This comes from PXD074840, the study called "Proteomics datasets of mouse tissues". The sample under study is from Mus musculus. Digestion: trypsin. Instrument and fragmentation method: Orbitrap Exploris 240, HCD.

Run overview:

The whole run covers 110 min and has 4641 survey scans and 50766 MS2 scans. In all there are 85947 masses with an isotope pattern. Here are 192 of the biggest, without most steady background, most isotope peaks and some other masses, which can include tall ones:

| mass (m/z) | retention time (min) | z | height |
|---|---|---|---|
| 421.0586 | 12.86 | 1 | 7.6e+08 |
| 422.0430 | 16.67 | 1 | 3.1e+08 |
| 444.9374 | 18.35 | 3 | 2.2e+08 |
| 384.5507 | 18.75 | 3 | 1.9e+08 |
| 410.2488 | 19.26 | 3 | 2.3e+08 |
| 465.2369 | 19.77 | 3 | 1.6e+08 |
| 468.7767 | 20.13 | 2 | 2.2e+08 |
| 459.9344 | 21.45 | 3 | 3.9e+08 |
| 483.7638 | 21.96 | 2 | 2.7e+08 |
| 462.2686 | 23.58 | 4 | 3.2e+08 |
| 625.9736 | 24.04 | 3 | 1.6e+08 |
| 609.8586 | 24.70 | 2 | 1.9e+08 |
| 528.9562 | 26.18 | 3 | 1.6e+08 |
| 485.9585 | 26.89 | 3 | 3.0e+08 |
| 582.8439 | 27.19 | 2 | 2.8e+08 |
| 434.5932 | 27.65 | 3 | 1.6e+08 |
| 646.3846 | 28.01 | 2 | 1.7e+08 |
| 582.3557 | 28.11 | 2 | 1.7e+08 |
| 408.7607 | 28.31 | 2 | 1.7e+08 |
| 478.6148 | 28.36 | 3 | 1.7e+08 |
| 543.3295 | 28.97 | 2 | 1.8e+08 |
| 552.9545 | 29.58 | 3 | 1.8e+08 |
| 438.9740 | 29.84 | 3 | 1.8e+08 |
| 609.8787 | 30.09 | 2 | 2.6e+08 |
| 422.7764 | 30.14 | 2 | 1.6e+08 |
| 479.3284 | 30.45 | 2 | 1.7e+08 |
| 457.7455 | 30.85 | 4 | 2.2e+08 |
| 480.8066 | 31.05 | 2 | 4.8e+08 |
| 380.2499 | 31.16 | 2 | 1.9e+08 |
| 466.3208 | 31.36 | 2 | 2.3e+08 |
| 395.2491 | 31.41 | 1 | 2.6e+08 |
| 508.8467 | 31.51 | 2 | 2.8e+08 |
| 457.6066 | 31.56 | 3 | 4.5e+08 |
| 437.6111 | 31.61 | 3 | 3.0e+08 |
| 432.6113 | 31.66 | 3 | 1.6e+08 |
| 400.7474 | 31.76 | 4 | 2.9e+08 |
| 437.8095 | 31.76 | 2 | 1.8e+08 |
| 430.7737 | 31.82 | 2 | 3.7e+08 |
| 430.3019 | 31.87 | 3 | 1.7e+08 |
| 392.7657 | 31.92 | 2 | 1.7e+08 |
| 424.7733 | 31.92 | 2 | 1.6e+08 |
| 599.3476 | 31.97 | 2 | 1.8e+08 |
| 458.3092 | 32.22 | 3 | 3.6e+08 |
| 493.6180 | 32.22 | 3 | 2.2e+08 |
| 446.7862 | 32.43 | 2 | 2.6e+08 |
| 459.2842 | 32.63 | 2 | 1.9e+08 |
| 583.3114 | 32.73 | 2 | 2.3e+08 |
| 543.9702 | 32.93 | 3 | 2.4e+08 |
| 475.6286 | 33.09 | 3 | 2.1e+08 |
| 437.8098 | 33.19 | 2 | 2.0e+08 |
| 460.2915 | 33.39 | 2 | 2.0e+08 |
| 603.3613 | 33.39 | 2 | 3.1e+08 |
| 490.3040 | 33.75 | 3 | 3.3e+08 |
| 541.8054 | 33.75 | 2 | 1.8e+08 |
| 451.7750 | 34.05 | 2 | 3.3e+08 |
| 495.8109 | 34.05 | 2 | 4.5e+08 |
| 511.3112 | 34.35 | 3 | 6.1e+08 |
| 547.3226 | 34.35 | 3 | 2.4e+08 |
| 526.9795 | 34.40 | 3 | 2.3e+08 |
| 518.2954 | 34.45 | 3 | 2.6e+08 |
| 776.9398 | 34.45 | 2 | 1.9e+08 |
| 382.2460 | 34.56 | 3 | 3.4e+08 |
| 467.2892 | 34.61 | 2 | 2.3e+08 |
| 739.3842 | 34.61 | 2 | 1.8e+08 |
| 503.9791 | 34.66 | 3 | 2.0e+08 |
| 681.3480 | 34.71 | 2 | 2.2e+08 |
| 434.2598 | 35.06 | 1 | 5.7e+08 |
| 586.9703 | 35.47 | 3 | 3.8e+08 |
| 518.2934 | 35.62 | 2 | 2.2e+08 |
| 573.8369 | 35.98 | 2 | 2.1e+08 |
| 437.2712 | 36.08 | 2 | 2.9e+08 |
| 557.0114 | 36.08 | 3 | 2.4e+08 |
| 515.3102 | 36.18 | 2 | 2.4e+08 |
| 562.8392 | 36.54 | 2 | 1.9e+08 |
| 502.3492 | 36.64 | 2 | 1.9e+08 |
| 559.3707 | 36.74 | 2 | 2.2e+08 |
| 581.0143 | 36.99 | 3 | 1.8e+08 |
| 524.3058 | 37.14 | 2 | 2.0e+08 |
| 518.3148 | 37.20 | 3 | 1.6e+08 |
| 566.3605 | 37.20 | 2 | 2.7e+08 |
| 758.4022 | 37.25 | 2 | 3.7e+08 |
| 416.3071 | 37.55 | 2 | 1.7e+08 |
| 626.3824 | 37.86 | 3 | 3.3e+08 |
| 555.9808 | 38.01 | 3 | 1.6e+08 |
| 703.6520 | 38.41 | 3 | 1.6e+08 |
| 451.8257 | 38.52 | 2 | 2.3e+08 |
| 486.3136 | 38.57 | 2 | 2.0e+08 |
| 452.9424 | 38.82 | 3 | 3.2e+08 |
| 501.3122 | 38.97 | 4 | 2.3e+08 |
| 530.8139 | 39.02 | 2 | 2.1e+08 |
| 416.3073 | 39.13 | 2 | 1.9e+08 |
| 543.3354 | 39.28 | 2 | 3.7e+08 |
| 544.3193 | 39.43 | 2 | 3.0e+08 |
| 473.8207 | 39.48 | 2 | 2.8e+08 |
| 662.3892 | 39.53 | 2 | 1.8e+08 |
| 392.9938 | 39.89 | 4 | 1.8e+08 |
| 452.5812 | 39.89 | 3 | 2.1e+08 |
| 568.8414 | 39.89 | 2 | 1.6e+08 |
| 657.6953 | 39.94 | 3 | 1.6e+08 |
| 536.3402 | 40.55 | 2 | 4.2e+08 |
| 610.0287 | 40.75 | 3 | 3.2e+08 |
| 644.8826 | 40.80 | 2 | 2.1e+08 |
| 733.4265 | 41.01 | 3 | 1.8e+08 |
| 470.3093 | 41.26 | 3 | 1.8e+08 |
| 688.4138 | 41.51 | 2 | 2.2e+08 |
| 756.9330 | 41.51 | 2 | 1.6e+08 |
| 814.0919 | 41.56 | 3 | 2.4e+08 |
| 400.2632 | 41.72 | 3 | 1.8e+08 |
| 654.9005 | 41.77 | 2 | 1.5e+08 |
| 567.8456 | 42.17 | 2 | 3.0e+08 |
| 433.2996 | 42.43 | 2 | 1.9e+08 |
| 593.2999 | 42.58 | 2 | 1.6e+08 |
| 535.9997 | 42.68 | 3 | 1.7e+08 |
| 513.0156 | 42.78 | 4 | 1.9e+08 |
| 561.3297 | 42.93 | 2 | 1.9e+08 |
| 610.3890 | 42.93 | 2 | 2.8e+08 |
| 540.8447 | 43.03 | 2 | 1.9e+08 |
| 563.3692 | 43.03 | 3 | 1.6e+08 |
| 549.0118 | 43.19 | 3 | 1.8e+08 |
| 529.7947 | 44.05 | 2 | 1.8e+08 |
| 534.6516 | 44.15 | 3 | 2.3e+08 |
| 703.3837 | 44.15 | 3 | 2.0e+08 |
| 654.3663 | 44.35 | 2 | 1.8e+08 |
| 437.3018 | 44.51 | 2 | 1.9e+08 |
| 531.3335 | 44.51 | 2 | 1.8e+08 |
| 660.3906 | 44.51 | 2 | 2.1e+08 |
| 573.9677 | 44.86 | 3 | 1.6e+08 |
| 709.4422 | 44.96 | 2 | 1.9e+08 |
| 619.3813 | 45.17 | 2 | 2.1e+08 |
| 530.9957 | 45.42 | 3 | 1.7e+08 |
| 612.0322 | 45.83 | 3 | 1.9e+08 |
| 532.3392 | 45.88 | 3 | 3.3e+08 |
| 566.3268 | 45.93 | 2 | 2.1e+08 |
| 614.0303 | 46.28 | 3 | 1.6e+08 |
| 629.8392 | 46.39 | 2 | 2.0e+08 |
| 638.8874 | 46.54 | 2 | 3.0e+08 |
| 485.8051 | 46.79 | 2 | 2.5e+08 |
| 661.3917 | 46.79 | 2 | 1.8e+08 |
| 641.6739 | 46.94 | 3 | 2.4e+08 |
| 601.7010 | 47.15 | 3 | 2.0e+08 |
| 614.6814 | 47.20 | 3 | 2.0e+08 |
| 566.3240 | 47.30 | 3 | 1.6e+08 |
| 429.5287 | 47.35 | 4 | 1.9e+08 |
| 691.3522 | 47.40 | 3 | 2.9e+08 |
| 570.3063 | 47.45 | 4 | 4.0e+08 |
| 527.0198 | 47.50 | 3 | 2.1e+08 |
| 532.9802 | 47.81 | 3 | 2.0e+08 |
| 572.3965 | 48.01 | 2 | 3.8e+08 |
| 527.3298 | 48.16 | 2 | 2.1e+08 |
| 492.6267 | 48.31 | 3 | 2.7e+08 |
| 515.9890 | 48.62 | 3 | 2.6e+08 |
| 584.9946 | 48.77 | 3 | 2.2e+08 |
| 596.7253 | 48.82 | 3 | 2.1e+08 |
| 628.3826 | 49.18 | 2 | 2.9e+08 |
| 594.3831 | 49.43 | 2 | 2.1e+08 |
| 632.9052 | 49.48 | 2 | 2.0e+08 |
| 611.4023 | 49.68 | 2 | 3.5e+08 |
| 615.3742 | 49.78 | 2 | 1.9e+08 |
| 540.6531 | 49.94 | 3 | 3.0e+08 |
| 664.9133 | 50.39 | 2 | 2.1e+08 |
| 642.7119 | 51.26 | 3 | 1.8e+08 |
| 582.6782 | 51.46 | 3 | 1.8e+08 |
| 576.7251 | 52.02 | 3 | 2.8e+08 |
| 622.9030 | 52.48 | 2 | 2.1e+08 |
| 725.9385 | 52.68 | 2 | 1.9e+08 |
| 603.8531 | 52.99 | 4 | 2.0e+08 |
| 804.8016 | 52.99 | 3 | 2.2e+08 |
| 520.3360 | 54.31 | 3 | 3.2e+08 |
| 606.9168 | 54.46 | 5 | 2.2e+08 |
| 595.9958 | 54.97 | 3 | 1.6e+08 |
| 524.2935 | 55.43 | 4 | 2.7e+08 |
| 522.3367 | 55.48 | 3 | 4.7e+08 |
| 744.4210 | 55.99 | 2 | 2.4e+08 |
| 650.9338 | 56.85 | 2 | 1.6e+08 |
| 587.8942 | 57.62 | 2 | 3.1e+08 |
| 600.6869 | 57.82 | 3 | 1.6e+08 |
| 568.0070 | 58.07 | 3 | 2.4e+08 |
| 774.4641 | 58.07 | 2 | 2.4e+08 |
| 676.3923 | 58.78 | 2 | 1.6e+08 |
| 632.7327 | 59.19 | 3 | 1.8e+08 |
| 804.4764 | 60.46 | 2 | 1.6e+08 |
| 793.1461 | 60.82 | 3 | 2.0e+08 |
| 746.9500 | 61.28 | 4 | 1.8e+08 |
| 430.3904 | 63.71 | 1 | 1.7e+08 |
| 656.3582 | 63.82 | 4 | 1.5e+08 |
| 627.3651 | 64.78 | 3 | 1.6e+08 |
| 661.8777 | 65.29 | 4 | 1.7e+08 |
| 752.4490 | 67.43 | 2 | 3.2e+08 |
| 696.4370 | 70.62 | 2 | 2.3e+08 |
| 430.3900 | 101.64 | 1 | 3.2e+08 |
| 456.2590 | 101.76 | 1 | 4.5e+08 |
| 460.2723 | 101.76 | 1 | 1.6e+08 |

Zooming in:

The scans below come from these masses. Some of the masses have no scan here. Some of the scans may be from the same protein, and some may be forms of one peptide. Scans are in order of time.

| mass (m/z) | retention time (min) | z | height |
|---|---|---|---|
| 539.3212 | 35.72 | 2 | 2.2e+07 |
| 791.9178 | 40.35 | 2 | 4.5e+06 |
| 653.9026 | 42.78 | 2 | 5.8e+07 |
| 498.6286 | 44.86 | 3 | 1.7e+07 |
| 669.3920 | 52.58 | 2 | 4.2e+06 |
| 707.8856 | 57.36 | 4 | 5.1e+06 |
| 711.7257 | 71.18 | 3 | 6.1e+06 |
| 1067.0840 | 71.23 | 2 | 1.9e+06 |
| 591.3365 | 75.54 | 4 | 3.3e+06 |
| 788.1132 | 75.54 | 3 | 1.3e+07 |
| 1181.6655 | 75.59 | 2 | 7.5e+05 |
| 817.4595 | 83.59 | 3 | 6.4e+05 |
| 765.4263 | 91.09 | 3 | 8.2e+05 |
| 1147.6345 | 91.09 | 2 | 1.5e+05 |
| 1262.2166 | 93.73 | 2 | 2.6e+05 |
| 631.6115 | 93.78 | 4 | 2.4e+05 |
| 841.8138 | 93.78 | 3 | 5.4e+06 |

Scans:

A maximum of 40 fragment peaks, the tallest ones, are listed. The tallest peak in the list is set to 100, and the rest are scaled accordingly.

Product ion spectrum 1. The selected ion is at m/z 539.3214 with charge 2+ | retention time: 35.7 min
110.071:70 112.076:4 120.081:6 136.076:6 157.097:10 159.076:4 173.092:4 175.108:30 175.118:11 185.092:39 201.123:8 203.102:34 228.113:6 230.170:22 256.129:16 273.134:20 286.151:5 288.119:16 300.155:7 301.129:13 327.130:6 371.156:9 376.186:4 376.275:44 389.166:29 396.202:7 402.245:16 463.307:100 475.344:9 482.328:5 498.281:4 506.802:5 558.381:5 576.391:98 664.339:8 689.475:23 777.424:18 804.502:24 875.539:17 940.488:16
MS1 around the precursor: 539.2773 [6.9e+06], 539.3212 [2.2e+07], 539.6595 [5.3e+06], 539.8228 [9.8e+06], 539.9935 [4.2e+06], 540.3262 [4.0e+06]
Peak labels: 376.275 y1, 463.307 y2, 576.391 y3, 689.475 y4, 804.502 y5, 875.539 y6, 203.102 b2, 389.166 b4, 558.381 y3-H2O, 185.092 b2-H2O, 256.129 b3-H2O, 371.156 b4-H2O, 175.108 a2, 173.092 internal TA, 201.123 internal LS, 288.119 internal TAD, 300.155 internal ADI, 230.170 cleaved tag
Sequences that fit:
1. TTADILSK(tmt): 99%
From: Kynurenine/alpha-aminoadipate aminotransferase, mitochondrial (Aadat, Q9WVM8)

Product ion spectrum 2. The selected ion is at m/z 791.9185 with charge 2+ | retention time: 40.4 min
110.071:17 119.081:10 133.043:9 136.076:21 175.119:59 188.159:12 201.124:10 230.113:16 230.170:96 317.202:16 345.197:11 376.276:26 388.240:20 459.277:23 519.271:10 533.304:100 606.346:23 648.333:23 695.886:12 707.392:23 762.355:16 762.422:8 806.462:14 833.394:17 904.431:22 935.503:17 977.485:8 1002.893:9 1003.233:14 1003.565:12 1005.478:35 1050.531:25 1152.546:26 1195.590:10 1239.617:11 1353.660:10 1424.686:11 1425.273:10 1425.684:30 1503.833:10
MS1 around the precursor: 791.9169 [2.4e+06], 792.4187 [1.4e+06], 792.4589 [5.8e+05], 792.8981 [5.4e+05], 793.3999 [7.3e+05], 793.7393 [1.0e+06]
Peak labels: 175.119 y1, 533.304 y5, 648.333 y6, 977.485 y9, 1195.590 y11, 317.202 b1, 388.240 b2, 459.277 b3, 606.346 b4, 707.392 b5, 806.462 b6, 935.503 b7, 1050.531 b8, 201.124 internal TV, 230.170 cleaved tag
Sequences that fit:
1. (tmt)-SAAFTVEN(deam)GSTIR: 99%
From: Kynurenine/alpha-aminoadipate aminotransferase, mitochondrial (Aadat, Q9WVM8)

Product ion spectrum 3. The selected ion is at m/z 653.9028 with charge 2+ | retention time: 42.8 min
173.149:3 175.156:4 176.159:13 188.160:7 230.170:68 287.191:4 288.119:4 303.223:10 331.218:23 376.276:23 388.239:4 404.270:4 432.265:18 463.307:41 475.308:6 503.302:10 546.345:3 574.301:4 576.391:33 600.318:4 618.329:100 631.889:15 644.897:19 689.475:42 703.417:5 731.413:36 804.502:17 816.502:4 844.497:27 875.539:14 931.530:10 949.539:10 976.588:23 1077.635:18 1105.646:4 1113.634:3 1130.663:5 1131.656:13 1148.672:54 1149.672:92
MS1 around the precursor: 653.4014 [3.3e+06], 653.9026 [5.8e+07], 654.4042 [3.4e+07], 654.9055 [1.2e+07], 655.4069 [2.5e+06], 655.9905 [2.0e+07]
Against scan 1, the neutral mass is about 229.16 Da heavier. Recurring here: that scan's y1, y2, y3, y4, y5 and y6. Moved by the same mass: that scan's b2 to 432.265, b4 to 618.329.
Peak labels: 376.276 y1, 463.307 y2, 576.391 y3, 689.475 y4, 804.502 y5, 875.539 y6, 976.588 y7, 331.218 b1, 432.265 b2, 503.302 b3, 618.329 b4, 731.413 b5, 844.497 b6, 931.530 b7, 600.318 b4-H2O, 303.223 a1, 404.270 a2, 475.308 a3, 703.417 a5, 816.502 a6, 644.897 precursor-H2O(2+), 288.119 internal TAD, 230.170 cleaved tag
Sequences that fit:
1. (tmt)-TTADILSK(tmt): 99%
From: Kynurenine/alpha-aminoadipate aminotransferase, mitochondrial (Aadat, Q9WVM8)

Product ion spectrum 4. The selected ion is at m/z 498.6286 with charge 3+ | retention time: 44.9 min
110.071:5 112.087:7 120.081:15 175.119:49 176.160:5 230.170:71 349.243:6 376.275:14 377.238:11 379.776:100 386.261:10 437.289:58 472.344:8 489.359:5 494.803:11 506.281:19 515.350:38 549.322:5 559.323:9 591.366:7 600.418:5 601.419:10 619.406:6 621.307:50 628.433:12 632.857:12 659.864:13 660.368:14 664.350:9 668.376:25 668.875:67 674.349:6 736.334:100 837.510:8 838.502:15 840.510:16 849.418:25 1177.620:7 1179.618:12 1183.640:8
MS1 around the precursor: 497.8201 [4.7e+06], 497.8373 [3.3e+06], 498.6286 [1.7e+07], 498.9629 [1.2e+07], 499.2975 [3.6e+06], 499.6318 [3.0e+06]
Peak labels: 175.119 y1, 379.776 y4(2+), 437.289 y5(2+), 494.803 y6(2+), 559.323 y7(2+), 377.238 b1, 506.281 b2, 621.307 b3, 736.334 b4, 849.418 b5, 515.350 y2-NH3, 628.433 y3-NH3, 349.243 a1, 112.087 imm R-NH3, 120.081 imm F, 230.170 cleaved tag
Sequences that fit:
1. (tmt)-FEDDLIK(tmt)R: 99%
From: Kynurenine/alpha-aminoadipate aminotransferase, mitochondrial (Aadat, Q9WVM8)

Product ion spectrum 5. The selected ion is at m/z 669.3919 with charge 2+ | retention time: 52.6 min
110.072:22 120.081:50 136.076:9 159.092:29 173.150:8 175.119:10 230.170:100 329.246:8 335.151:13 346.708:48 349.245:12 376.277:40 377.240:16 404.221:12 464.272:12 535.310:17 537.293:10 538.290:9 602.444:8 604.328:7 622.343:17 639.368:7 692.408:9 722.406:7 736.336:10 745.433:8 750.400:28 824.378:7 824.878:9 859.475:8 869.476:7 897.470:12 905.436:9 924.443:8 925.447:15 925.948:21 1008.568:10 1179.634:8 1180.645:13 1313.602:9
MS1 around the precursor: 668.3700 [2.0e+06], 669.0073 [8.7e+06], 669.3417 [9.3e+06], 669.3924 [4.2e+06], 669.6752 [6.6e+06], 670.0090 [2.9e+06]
Peak labels: 376.277 y1, 602.444 y3, 377.240 b1, 736.336 b4, 349.245 a1, 120.081 imm F, 230.170 cleaved tag
Sequences that fit:
1. (tmt)-FEDDLIK(tmt): 95%
From: Kynurenine/alpha-aminoadipate aminotransferase, mitochondrial (Aadat, Q9WVM8)
Probable second peptide in the scan: (tmt)-FSASQFWDDC(cam)RK(tmt) [z=3] - 464.272 b2, 535.310 b3, 622.343 b4, 692.408 y3, 750.400 b5, 897.470 b6, 1313.602 b9

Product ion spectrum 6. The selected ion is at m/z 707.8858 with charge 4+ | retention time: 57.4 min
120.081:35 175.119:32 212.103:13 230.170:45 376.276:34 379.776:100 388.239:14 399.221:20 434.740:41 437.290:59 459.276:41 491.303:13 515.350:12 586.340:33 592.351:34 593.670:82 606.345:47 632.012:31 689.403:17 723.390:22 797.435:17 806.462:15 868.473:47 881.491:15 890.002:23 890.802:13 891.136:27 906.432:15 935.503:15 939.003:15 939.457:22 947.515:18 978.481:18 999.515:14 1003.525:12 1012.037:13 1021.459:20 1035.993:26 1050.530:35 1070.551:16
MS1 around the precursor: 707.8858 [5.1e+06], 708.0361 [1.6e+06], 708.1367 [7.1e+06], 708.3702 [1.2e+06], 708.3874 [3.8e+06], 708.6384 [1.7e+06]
Compared with scan 2, this peptide measures about 1245.69 Da heavier. The peaks in common include that scan's b2, b3, b4, b6, b7, b8 and y1.
Peak labels: 175.119 y1, 379.776 y4(2+), 437.290 y5(2+), 890.002 y13(2+), 593.670 y13(3+), 947.515 y14(2+), 632.012 y14(3+), 1012.037 y15(2+), 388.239 b2, 459.276 b3, 606.345 b4, 806.462 b6, 935.503 b7, 1050.530 b8, 978.481 b16(2+), 1035.993 b17(2+), 515.350 y2-NH3, 881.491 y13-NH3(2+), 939.003 y14-NH3(2+), 1003.525 y15-NH3(2+), 120.081 imm F, 230.170 cleaved tag
Sequences that fit:
1. (tmt)-SAAFTVEN(deam)GSTIRFEDDLIK(tmt)R: 90%
From: Kynurenine/alpha-aminoadipate aminotransferase, mitochondrial (Aadat, Q9WVM8)

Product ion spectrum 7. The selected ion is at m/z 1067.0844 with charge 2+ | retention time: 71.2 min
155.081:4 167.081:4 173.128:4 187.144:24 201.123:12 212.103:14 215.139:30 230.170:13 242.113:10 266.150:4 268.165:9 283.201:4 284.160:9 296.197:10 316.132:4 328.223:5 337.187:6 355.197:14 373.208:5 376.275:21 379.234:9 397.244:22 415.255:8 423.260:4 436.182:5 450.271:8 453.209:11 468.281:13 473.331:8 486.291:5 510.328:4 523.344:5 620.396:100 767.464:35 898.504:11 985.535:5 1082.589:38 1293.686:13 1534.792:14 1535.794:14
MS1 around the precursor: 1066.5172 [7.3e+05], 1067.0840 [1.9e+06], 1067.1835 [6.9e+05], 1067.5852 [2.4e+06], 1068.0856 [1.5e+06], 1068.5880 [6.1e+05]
Peak labels: 376.275 y1, 523.344 y2, 620.396 y3, 767.464 y4, 898.504 y5, 985.535 y6, 1082.589 y7, 1293.686 y9, 1534.792 y12, 215.139 b2, 328.223 b3, 415.255 b4, 397.244 b4-H2O, 510.328 b5-H2O, 187.144 a2, 155.081 internal PG, 173.128 internal IS-CO, 201.123 internal IS, 212.103 internal PN, 242.113 internal PGS, 316.132 internal PSM, 453.209 internal PGSPN, 230.170 cleaved tag, 1535.794 y12 isotope
Sequences that fit:
1. TLISLAPGSPNPSMFPFK(tmt): 95%
From: Kynurenine/alpha-aminoadipate aminotransferase, mitochondrial (Aadat, Q9WVM8)

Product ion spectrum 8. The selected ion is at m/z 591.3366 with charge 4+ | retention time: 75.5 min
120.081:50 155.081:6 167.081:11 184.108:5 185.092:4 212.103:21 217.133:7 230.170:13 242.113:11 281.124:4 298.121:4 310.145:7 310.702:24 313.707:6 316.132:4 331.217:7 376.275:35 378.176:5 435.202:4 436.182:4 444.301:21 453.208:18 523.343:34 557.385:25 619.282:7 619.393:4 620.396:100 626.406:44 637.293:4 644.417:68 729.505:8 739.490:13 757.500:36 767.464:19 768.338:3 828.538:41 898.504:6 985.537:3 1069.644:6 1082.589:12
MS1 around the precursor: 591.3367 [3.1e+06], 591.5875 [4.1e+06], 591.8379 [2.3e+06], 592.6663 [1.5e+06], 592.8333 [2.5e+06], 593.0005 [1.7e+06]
Against scan 7, the neutral mass is about 229.16 Da heavier. Shared peaks include that scan's y1, y2, y3, y4, y5, y6 and y7. Shifted by that mass: scan 7's b2 to 444.301, b3 to 557.385, b4 to 644.417.
Peak labels: 376.275 y1, 523.343 y2, 620.396 y3, 310.702 y3(2+), 767.464 y4, 898.504 y5, 985.537 y6, 1082.589 y7, 331.217 b1, 444.301 b2, 557.385 b3, 644.417 b4, 757.500 b5, 828.538 b6, 1069.644 b9, 626.406 b4-H2O, 739.490 b5-H2O, 729.505 a5, 155.081 internal PG, 167.081 internal SP-H2O, 184.108 internal PN-CO, 185.092 internal SP, 212.103 internal PN, 242.113 internal PGS, 298.121 internal PSM-H2O, 316.132 internal PSM, 453.208 internal PGSPN, 120.081 imm F, 230.170 cleaved tag
Sequences that fit:
1. (tmt)-TLISLAPGSPNPSMFPFK(tmt): 99%
From: Kynurenine/alpha-aminoadipate aminotransferase, mitochondrial (Aadat, Q9WVM8)

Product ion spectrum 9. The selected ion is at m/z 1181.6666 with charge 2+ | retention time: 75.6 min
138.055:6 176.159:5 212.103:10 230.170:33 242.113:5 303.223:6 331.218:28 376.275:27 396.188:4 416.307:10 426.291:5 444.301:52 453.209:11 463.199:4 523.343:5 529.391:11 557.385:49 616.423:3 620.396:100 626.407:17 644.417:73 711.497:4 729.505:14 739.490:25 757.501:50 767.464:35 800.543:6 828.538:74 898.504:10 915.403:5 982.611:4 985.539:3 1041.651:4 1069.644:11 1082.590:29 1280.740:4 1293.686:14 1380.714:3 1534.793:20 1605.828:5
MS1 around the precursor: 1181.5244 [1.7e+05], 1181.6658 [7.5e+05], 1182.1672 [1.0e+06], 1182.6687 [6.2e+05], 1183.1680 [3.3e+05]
The same neutral mass as scan 8, at another charge and at about the same time. Recurring here: that scan's b9, y1, y2, y3, y4, y5, y6 and y7.
Peak labels: 376.275 y1, 523.343 y2, 620.396 y3, 767.464 y4, 898.504 y5, 985.539 y6, 1082.590 y7, 1293.686 y9, 1380.714 y10, 1534.793 y12, 1605.828 y13, 331.218 b1, 444.301 b2, 557.385 b3, 644.417 b4, 757.501 b5, 828.538 b6, 982.611 b8, 1069.644 b9, 1280.740 b11, 426.291 b2-H2O, 626.407 b4-H2O, 739.490 b5-H2O, 303.223 a1, 416.307 a2, 529.391 a3, 616.423 a4, 729.505 a5, 800.543 a6, 1041.651 a9, 212.103 internal PN, 242.113 internal PGS, 396.188 internal SPNP, 453.209 internal PGSPN, 463.199 internal PSMF, 230.170 cleaved tag
Sequences that fit:
1. (tmt)-TLISLAPGSPNPSMFPFK(tmt): 99%
From: Kynurenine/alpha-aminoadipate aminotransferase, mitochondrial (Aadat, Q9WVM8)

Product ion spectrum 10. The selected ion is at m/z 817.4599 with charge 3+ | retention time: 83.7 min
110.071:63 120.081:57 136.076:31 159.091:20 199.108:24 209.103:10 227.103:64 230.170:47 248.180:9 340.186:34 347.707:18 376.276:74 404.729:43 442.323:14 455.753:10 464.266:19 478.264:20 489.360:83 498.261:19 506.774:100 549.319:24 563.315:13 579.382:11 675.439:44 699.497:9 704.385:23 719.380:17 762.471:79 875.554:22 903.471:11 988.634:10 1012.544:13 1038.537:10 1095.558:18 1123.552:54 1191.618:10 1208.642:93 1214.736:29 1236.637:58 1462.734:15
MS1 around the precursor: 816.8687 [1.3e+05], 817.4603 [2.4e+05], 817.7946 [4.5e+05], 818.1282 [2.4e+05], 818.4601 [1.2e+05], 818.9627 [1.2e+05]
Peak labels: 376.276 y1, 489.360 y2, 675.439 y3, 762.471 y4, 875.554 y5, 988.634 y6, 1214.736 y8, 719.380 b6, 903.471 b8, 1123.552 b10, 1236.637 b11, 1462.734 b13, 1095.558 a10, 1208.642 a11, 199.108 internal PE-CO, 227.103 internal PE, 340.186 internal IPE, 136.076 imm Y, 159.091 imm W, 230.170 cleaved tag
Sequences that fit:
1. RALQYSPSYGIPELLSWLK(tmt): 99%
From: Kynurenine/alpha-aminoadipate aminotransferase, mitochondrial (Aadat, Q9WVM8)

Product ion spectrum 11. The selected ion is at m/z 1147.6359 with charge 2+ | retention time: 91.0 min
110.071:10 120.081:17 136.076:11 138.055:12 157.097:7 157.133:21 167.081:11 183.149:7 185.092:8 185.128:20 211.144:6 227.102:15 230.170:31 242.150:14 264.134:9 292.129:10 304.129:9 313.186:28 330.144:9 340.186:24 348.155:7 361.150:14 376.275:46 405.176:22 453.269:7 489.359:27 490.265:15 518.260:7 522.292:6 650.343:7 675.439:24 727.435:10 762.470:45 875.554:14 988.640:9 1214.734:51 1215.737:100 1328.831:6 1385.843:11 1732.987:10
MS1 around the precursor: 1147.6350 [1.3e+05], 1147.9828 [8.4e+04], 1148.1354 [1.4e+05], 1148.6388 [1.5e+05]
Relative to scan 10, the neutral mass is about 156.10 Da lighter. The peaks in common include scan 10's y1, y2, y3, y4, y5, y6 and y8.
Peak labels: 376.275 y1, 489.359 y2, 675.439 y3, 762.470 y4, 875.554 y5, 988.640 y6, 1214.734 y8, 185.128 b2, 313.186 b3, 157.133 a2, 157.097 internal SP-CO, 167.081 internal SP-H2O, 183.149 internal IP-CO, 185.092 internal SP, 211.144 internal IP, 227.102 internal PE, 242.150 internal LQ, 264.134 internal QY-CO, 292.129 internal QY, 330.144 internal YSP-H2O, 340.186 internal IPE, 348.155 internal YSP, 405.176 internal PSYG, 453.269 internal IPEL, 518.260 internal PSYGI, 136.076 imm Y, 230.170 cleaved tag
Sequences that fit:
1. ALQYSPSYGIPELLSWLK(tmt): 99%
From: Kynurenine/alpha-aminoadipate aminotransferase, mitochondrial (Aadat, Q9WVM8)

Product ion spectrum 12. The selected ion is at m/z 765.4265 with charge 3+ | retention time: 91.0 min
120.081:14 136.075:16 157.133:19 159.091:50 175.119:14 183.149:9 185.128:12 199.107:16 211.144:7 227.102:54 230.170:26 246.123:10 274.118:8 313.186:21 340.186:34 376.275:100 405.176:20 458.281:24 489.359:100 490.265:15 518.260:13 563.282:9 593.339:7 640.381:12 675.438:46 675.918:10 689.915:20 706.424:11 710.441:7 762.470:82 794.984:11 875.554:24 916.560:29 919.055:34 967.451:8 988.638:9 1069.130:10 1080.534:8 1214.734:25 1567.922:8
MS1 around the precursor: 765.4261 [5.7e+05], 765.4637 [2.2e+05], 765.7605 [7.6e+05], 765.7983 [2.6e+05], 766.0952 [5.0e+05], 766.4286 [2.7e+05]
Same neutral mass as scan 11, in a different charge state and at about the same time. The peaks in common include that scan's b3, y1, y2, y3, y4, y5, y6 and y8.
Peak labels: 376.275 y1, 489.359 y2, 675.438 y3, 762.470 y4, 875.554 y5, 988.638 y6, 1214.734 y8, 185.128 b2, 313.186 b3, 563.282 b5, 967.451 b9, 1080.534 b10, 157.133 a2, 183.149 internal IP-CO, 199.107 internal PE-CO, 211.144 internal IP, 227.102 internal PE, 246.123 internal SW-CO, 274.118 internal SW, 340.186 internal IPE, 405.176 internal PSYG, 518.260 internal PSYGI, 136.075 imm Y, 159.091 imm W, 230.170 cleaved tag
Sequences that fit:
1. ALQYSPSYGIPELLSWLK(tmt): 99%
From: Kynurenine/alpha-aminoadipate aminotransferase, mitochondrial (Aadat, Q9WVM8)

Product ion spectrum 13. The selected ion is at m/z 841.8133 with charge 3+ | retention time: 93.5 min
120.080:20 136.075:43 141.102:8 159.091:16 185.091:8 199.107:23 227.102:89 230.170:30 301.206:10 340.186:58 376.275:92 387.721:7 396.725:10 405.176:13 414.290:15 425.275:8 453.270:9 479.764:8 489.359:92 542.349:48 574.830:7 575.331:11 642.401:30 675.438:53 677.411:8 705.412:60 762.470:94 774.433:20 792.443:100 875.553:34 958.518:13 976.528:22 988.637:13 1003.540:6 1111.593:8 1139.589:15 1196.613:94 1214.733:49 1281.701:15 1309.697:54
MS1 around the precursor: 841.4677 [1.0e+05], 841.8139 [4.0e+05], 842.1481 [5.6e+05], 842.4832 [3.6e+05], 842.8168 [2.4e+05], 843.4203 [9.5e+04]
Compared with scan 12, this peptide measures about 229.16 Da heavier. Recurring here: scan 12's y1, y2, y3, y4, y5, y6 and y8. Moved by the same mass: scan 12's b2 to 414.290, b3 to 542.349, b5 to 792.443, b9 to 1196.613, b10 to 1309.697.
Peak labels: 376.275 y1, 489.359 y2, 675.438 y3, 762.470 y4, 875.553 y5, 988.637 y6, 1214.733 y8, 301.206 b1, 414.290 b2, 542.349 b3, 705.412 b4, 792.443 b5, 976.528 b7, 1139.589 b8, 1196.613 b9, 1309.697 b10, 774.433 b5-H2O, 958.518 b7-H2O, 1111.593 a8, 1281.701 a10, 185.091 internal SP, 199.107 internal PE-CO, 227.102 internal PE, 340.186 internal IPE, 405.176 internal PSYG, 453.270 internal IPEL, 136.075 imm Y, 159.091 imm W, 230.170 cleaved tag
Sequences that fit:
1. (tmt)-ALQYSPSYGIPELLSWLK(tmt): 99%
From: Kynurenine/alpha-aminoadipate aminotransferase, mitochondrial (Aadat, Q9WVM8)

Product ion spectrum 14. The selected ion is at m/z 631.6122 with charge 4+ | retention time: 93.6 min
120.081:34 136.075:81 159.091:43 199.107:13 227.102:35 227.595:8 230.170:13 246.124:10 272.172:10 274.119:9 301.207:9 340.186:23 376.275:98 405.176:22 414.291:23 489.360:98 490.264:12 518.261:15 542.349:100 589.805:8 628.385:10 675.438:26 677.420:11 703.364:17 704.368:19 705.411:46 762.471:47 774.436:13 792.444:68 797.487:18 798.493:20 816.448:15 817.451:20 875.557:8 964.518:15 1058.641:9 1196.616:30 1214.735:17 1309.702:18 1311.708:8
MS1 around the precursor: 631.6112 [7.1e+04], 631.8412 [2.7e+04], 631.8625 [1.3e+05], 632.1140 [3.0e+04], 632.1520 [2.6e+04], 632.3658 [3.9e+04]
Same neutral mass as scan 13, at another charge and at about the same time. Recurring here: scan 13's b9, b10, y1, y2, y3, y4, y5 and y8.
Peak labels: 376.275 y1, 489.360 y2, 675.438 y3, 762.471 y4, 875.557 y5, 1214.735 y8, 301.207 b1, 414.291 b2, 542.349 b3, 705.411 b4, 792.444 b5, 1196.616 b9, 1309.702 b10, 774.436 b5-H2O, 677.420 a4, 199.107 internal PE-CO, 227.102 internal PE, 246.124 internal SW-CO, 274.119 internal SW, 340.186 internal IPE, 405.176 internal PSYG, 518.261 internal PSYGI, 136.075 imm Y, 159.091 imm W, 230.170 cleaved tag
Sequences that fit:
1. (tmt)-ALQYSPSYGIPELLSWLK(tmt): 99%
From: Kynurenine/alpha-aminoadipate aminotransferase, mitochondrial (Aadat, Q9WVM8)

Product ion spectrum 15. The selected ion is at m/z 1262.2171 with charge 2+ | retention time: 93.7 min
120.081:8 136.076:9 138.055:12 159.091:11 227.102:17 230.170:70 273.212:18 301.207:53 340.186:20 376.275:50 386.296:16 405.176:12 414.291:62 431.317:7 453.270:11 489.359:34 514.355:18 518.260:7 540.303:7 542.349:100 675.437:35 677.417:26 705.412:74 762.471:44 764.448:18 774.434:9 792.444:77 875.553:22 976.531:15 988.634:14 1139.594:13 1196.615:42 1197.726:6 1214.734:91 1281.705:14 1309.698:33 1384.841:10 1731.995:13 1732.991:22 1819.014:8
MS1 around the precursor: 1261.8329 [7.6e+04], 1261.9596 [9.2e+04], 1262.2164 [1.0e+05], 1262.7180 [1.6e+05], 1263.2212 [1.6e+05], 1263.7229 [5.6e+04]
The same neutral mass as scan 14, in a different charge state and at about the same time. The peaks in common include that scan's b9, b10, y1, y2, y3, y4, y5 and y8.
Peak labels: 376.275 y1, 489.359 y2, 675.437 y3, 762.471 y4, 875.553 y5, 988.634 y6, 1214.734 y8, 1384.841 y10, 1731.995 y13, 1819.014 y14, 301.207 b1, 414.291 b2, 542.349 b3, 705.412 b4, 792.444 b5, 976.531 b7, 1139.594 b8, 1196.615 b9, 1309.698 b10, 774.434 b5-H2O, 273.212 a1, 386.296 a2, 514.355 a3, 677.417 a4, 764.448 a5, 1281.705 a10, 227.102 internal PE, 340.186 internal IPE, 405.176 internal PSYG, 453.270 internal IPEL, 518.260 internal PSYGI, 540.303 internal PELLS, 136.076 imm Y, 159.091 imm W, 230.170 cleaved tag, 1732.991 y13 isotope
Sequences that fit:
1. (tmt)-ALQYSPSYGIPELLSWLK(tmt): 99%
From: Kynurenine/alpha-aminoadipate aminotransferase, mitochondrial (Aadat, Q9WVM8)

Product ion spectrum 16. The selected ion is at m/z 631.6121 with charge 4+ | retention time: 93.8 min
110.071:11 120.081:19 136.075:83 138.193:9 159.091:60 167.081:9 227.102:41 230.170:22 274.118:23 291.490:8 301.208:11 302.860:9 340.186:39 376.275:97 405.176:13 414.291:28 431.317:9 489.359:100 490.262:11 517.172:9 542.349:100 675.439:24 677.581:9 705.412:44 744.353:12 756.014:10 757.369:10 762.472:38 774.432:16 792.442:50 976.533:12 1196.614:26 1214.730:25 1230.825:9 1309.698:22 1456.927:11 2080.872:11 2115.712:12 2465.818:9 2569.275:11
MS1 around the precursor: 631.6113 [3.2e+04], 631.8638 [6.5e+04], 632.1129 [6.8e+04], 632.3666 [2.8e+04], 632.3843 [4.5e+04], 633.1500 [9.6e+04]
The same neutral mass as scan 15, in a different charge state and at about the same time. Shared peaks include that scan's b7, b9, b10, y1, y2, y3, y4 and y8.
Peak labels: 376.275 y1, 489.359 y2, 675.439 y3, 762.472 y4, 1214.730 y8, 301.208 b1, 414.291 b2, 542.349 b3, 705.412 b4, 792.442 b5, 976.533 b7, 1196.614 b9, 1309.698 b10, 774.432 b5-H2O, 227.102 internal PE, 274.118 internal SW, 340.186 internal IPE, 405.176 internal PSYG, 136.075 imm Y, 159.091 imm W, 230.170 cleaved tag
Sequences that fit:
1. (tmt)-ALQYSPSYGIPELLSWLK(tmt): 99%
From: Kynurenine/alpha-aminoadipate aminotransferase, mitochondrial (Aadat, Q9WVM8)

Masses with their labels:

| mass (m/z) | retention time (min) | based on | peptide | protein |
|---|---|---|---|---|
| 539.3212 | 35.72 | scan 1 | TTADILSK(tmt) | Aadat |
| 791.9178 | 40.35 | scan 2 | (tmt)-SAAFTVEN(deam)GSTIR | Aadat |
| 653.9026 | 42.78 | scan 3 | (tmt)-TTADILSK(tmt) | Aadat |
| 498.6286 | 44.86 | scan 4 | (tmt)-FEDDLIK(tmt)R | Aadat |
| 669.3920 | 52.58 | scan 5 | (tmt)-FEDDLIK(tmt) | Aadat |
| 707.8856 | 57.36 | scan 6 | (tmt)-SAAFTVEN(deam)GSTIRFEDDLIK(tmt)R | Aadat |
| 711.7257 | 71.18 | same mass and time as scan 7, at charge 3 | TLISLAPGSPNPSMFPFK(tmt) | Aadat |
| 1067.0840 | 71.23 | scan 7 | TLISLAPGSPNPSMFPFK(tmt) | Aadat |
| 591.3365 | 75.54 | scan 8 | (tmt)-TLISLAPGSPNPSMFPFK(tmt) | Aadat |
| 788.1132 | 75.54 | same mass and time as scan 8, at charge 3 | (tmt)-TLISLAPGSPNPSMFPFK(tmt) | Aadat |
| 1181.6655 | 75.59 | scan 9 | (tmt)-TLISLAPGSPNPSMFPFK(tmt) | Aadat |
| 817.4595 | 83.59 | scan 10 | RALQYSPSYGIPELLSWLK(tmt) | Aadat |
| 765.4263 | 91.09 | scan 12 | ALQYSPSYGIPELLSWLK(tmt) | Aadat |
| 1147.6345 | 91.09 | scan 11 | ALQYSPSYGIPELLSWLK(tmt) | Aadat |
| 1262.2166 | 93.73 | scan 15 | (tmt)-ALQYSPSYGIPELLSWLK(tmt) | Aadat |
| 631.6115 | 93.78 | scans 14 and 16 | (tmt)-ALQYSPSYGIPELLSWLK(tmt) | Aadat |
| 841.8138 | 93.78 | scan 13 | (tmt)-ALQYSPSYGIPELLSWLK(tmt) | Aadat |

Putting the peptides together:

- Scans 1, 2, 3, 4, 5, 6, 7, 8, 9, 10, 11, 12, 13, 14, 15 and 16: 8 peptides of Kynurenine/alpha-aminoadipate aminotransferase, mitochondrial (Aadat, Q9WVM8). These scans cover residues 21-28 and 32-88 of its 425 residues.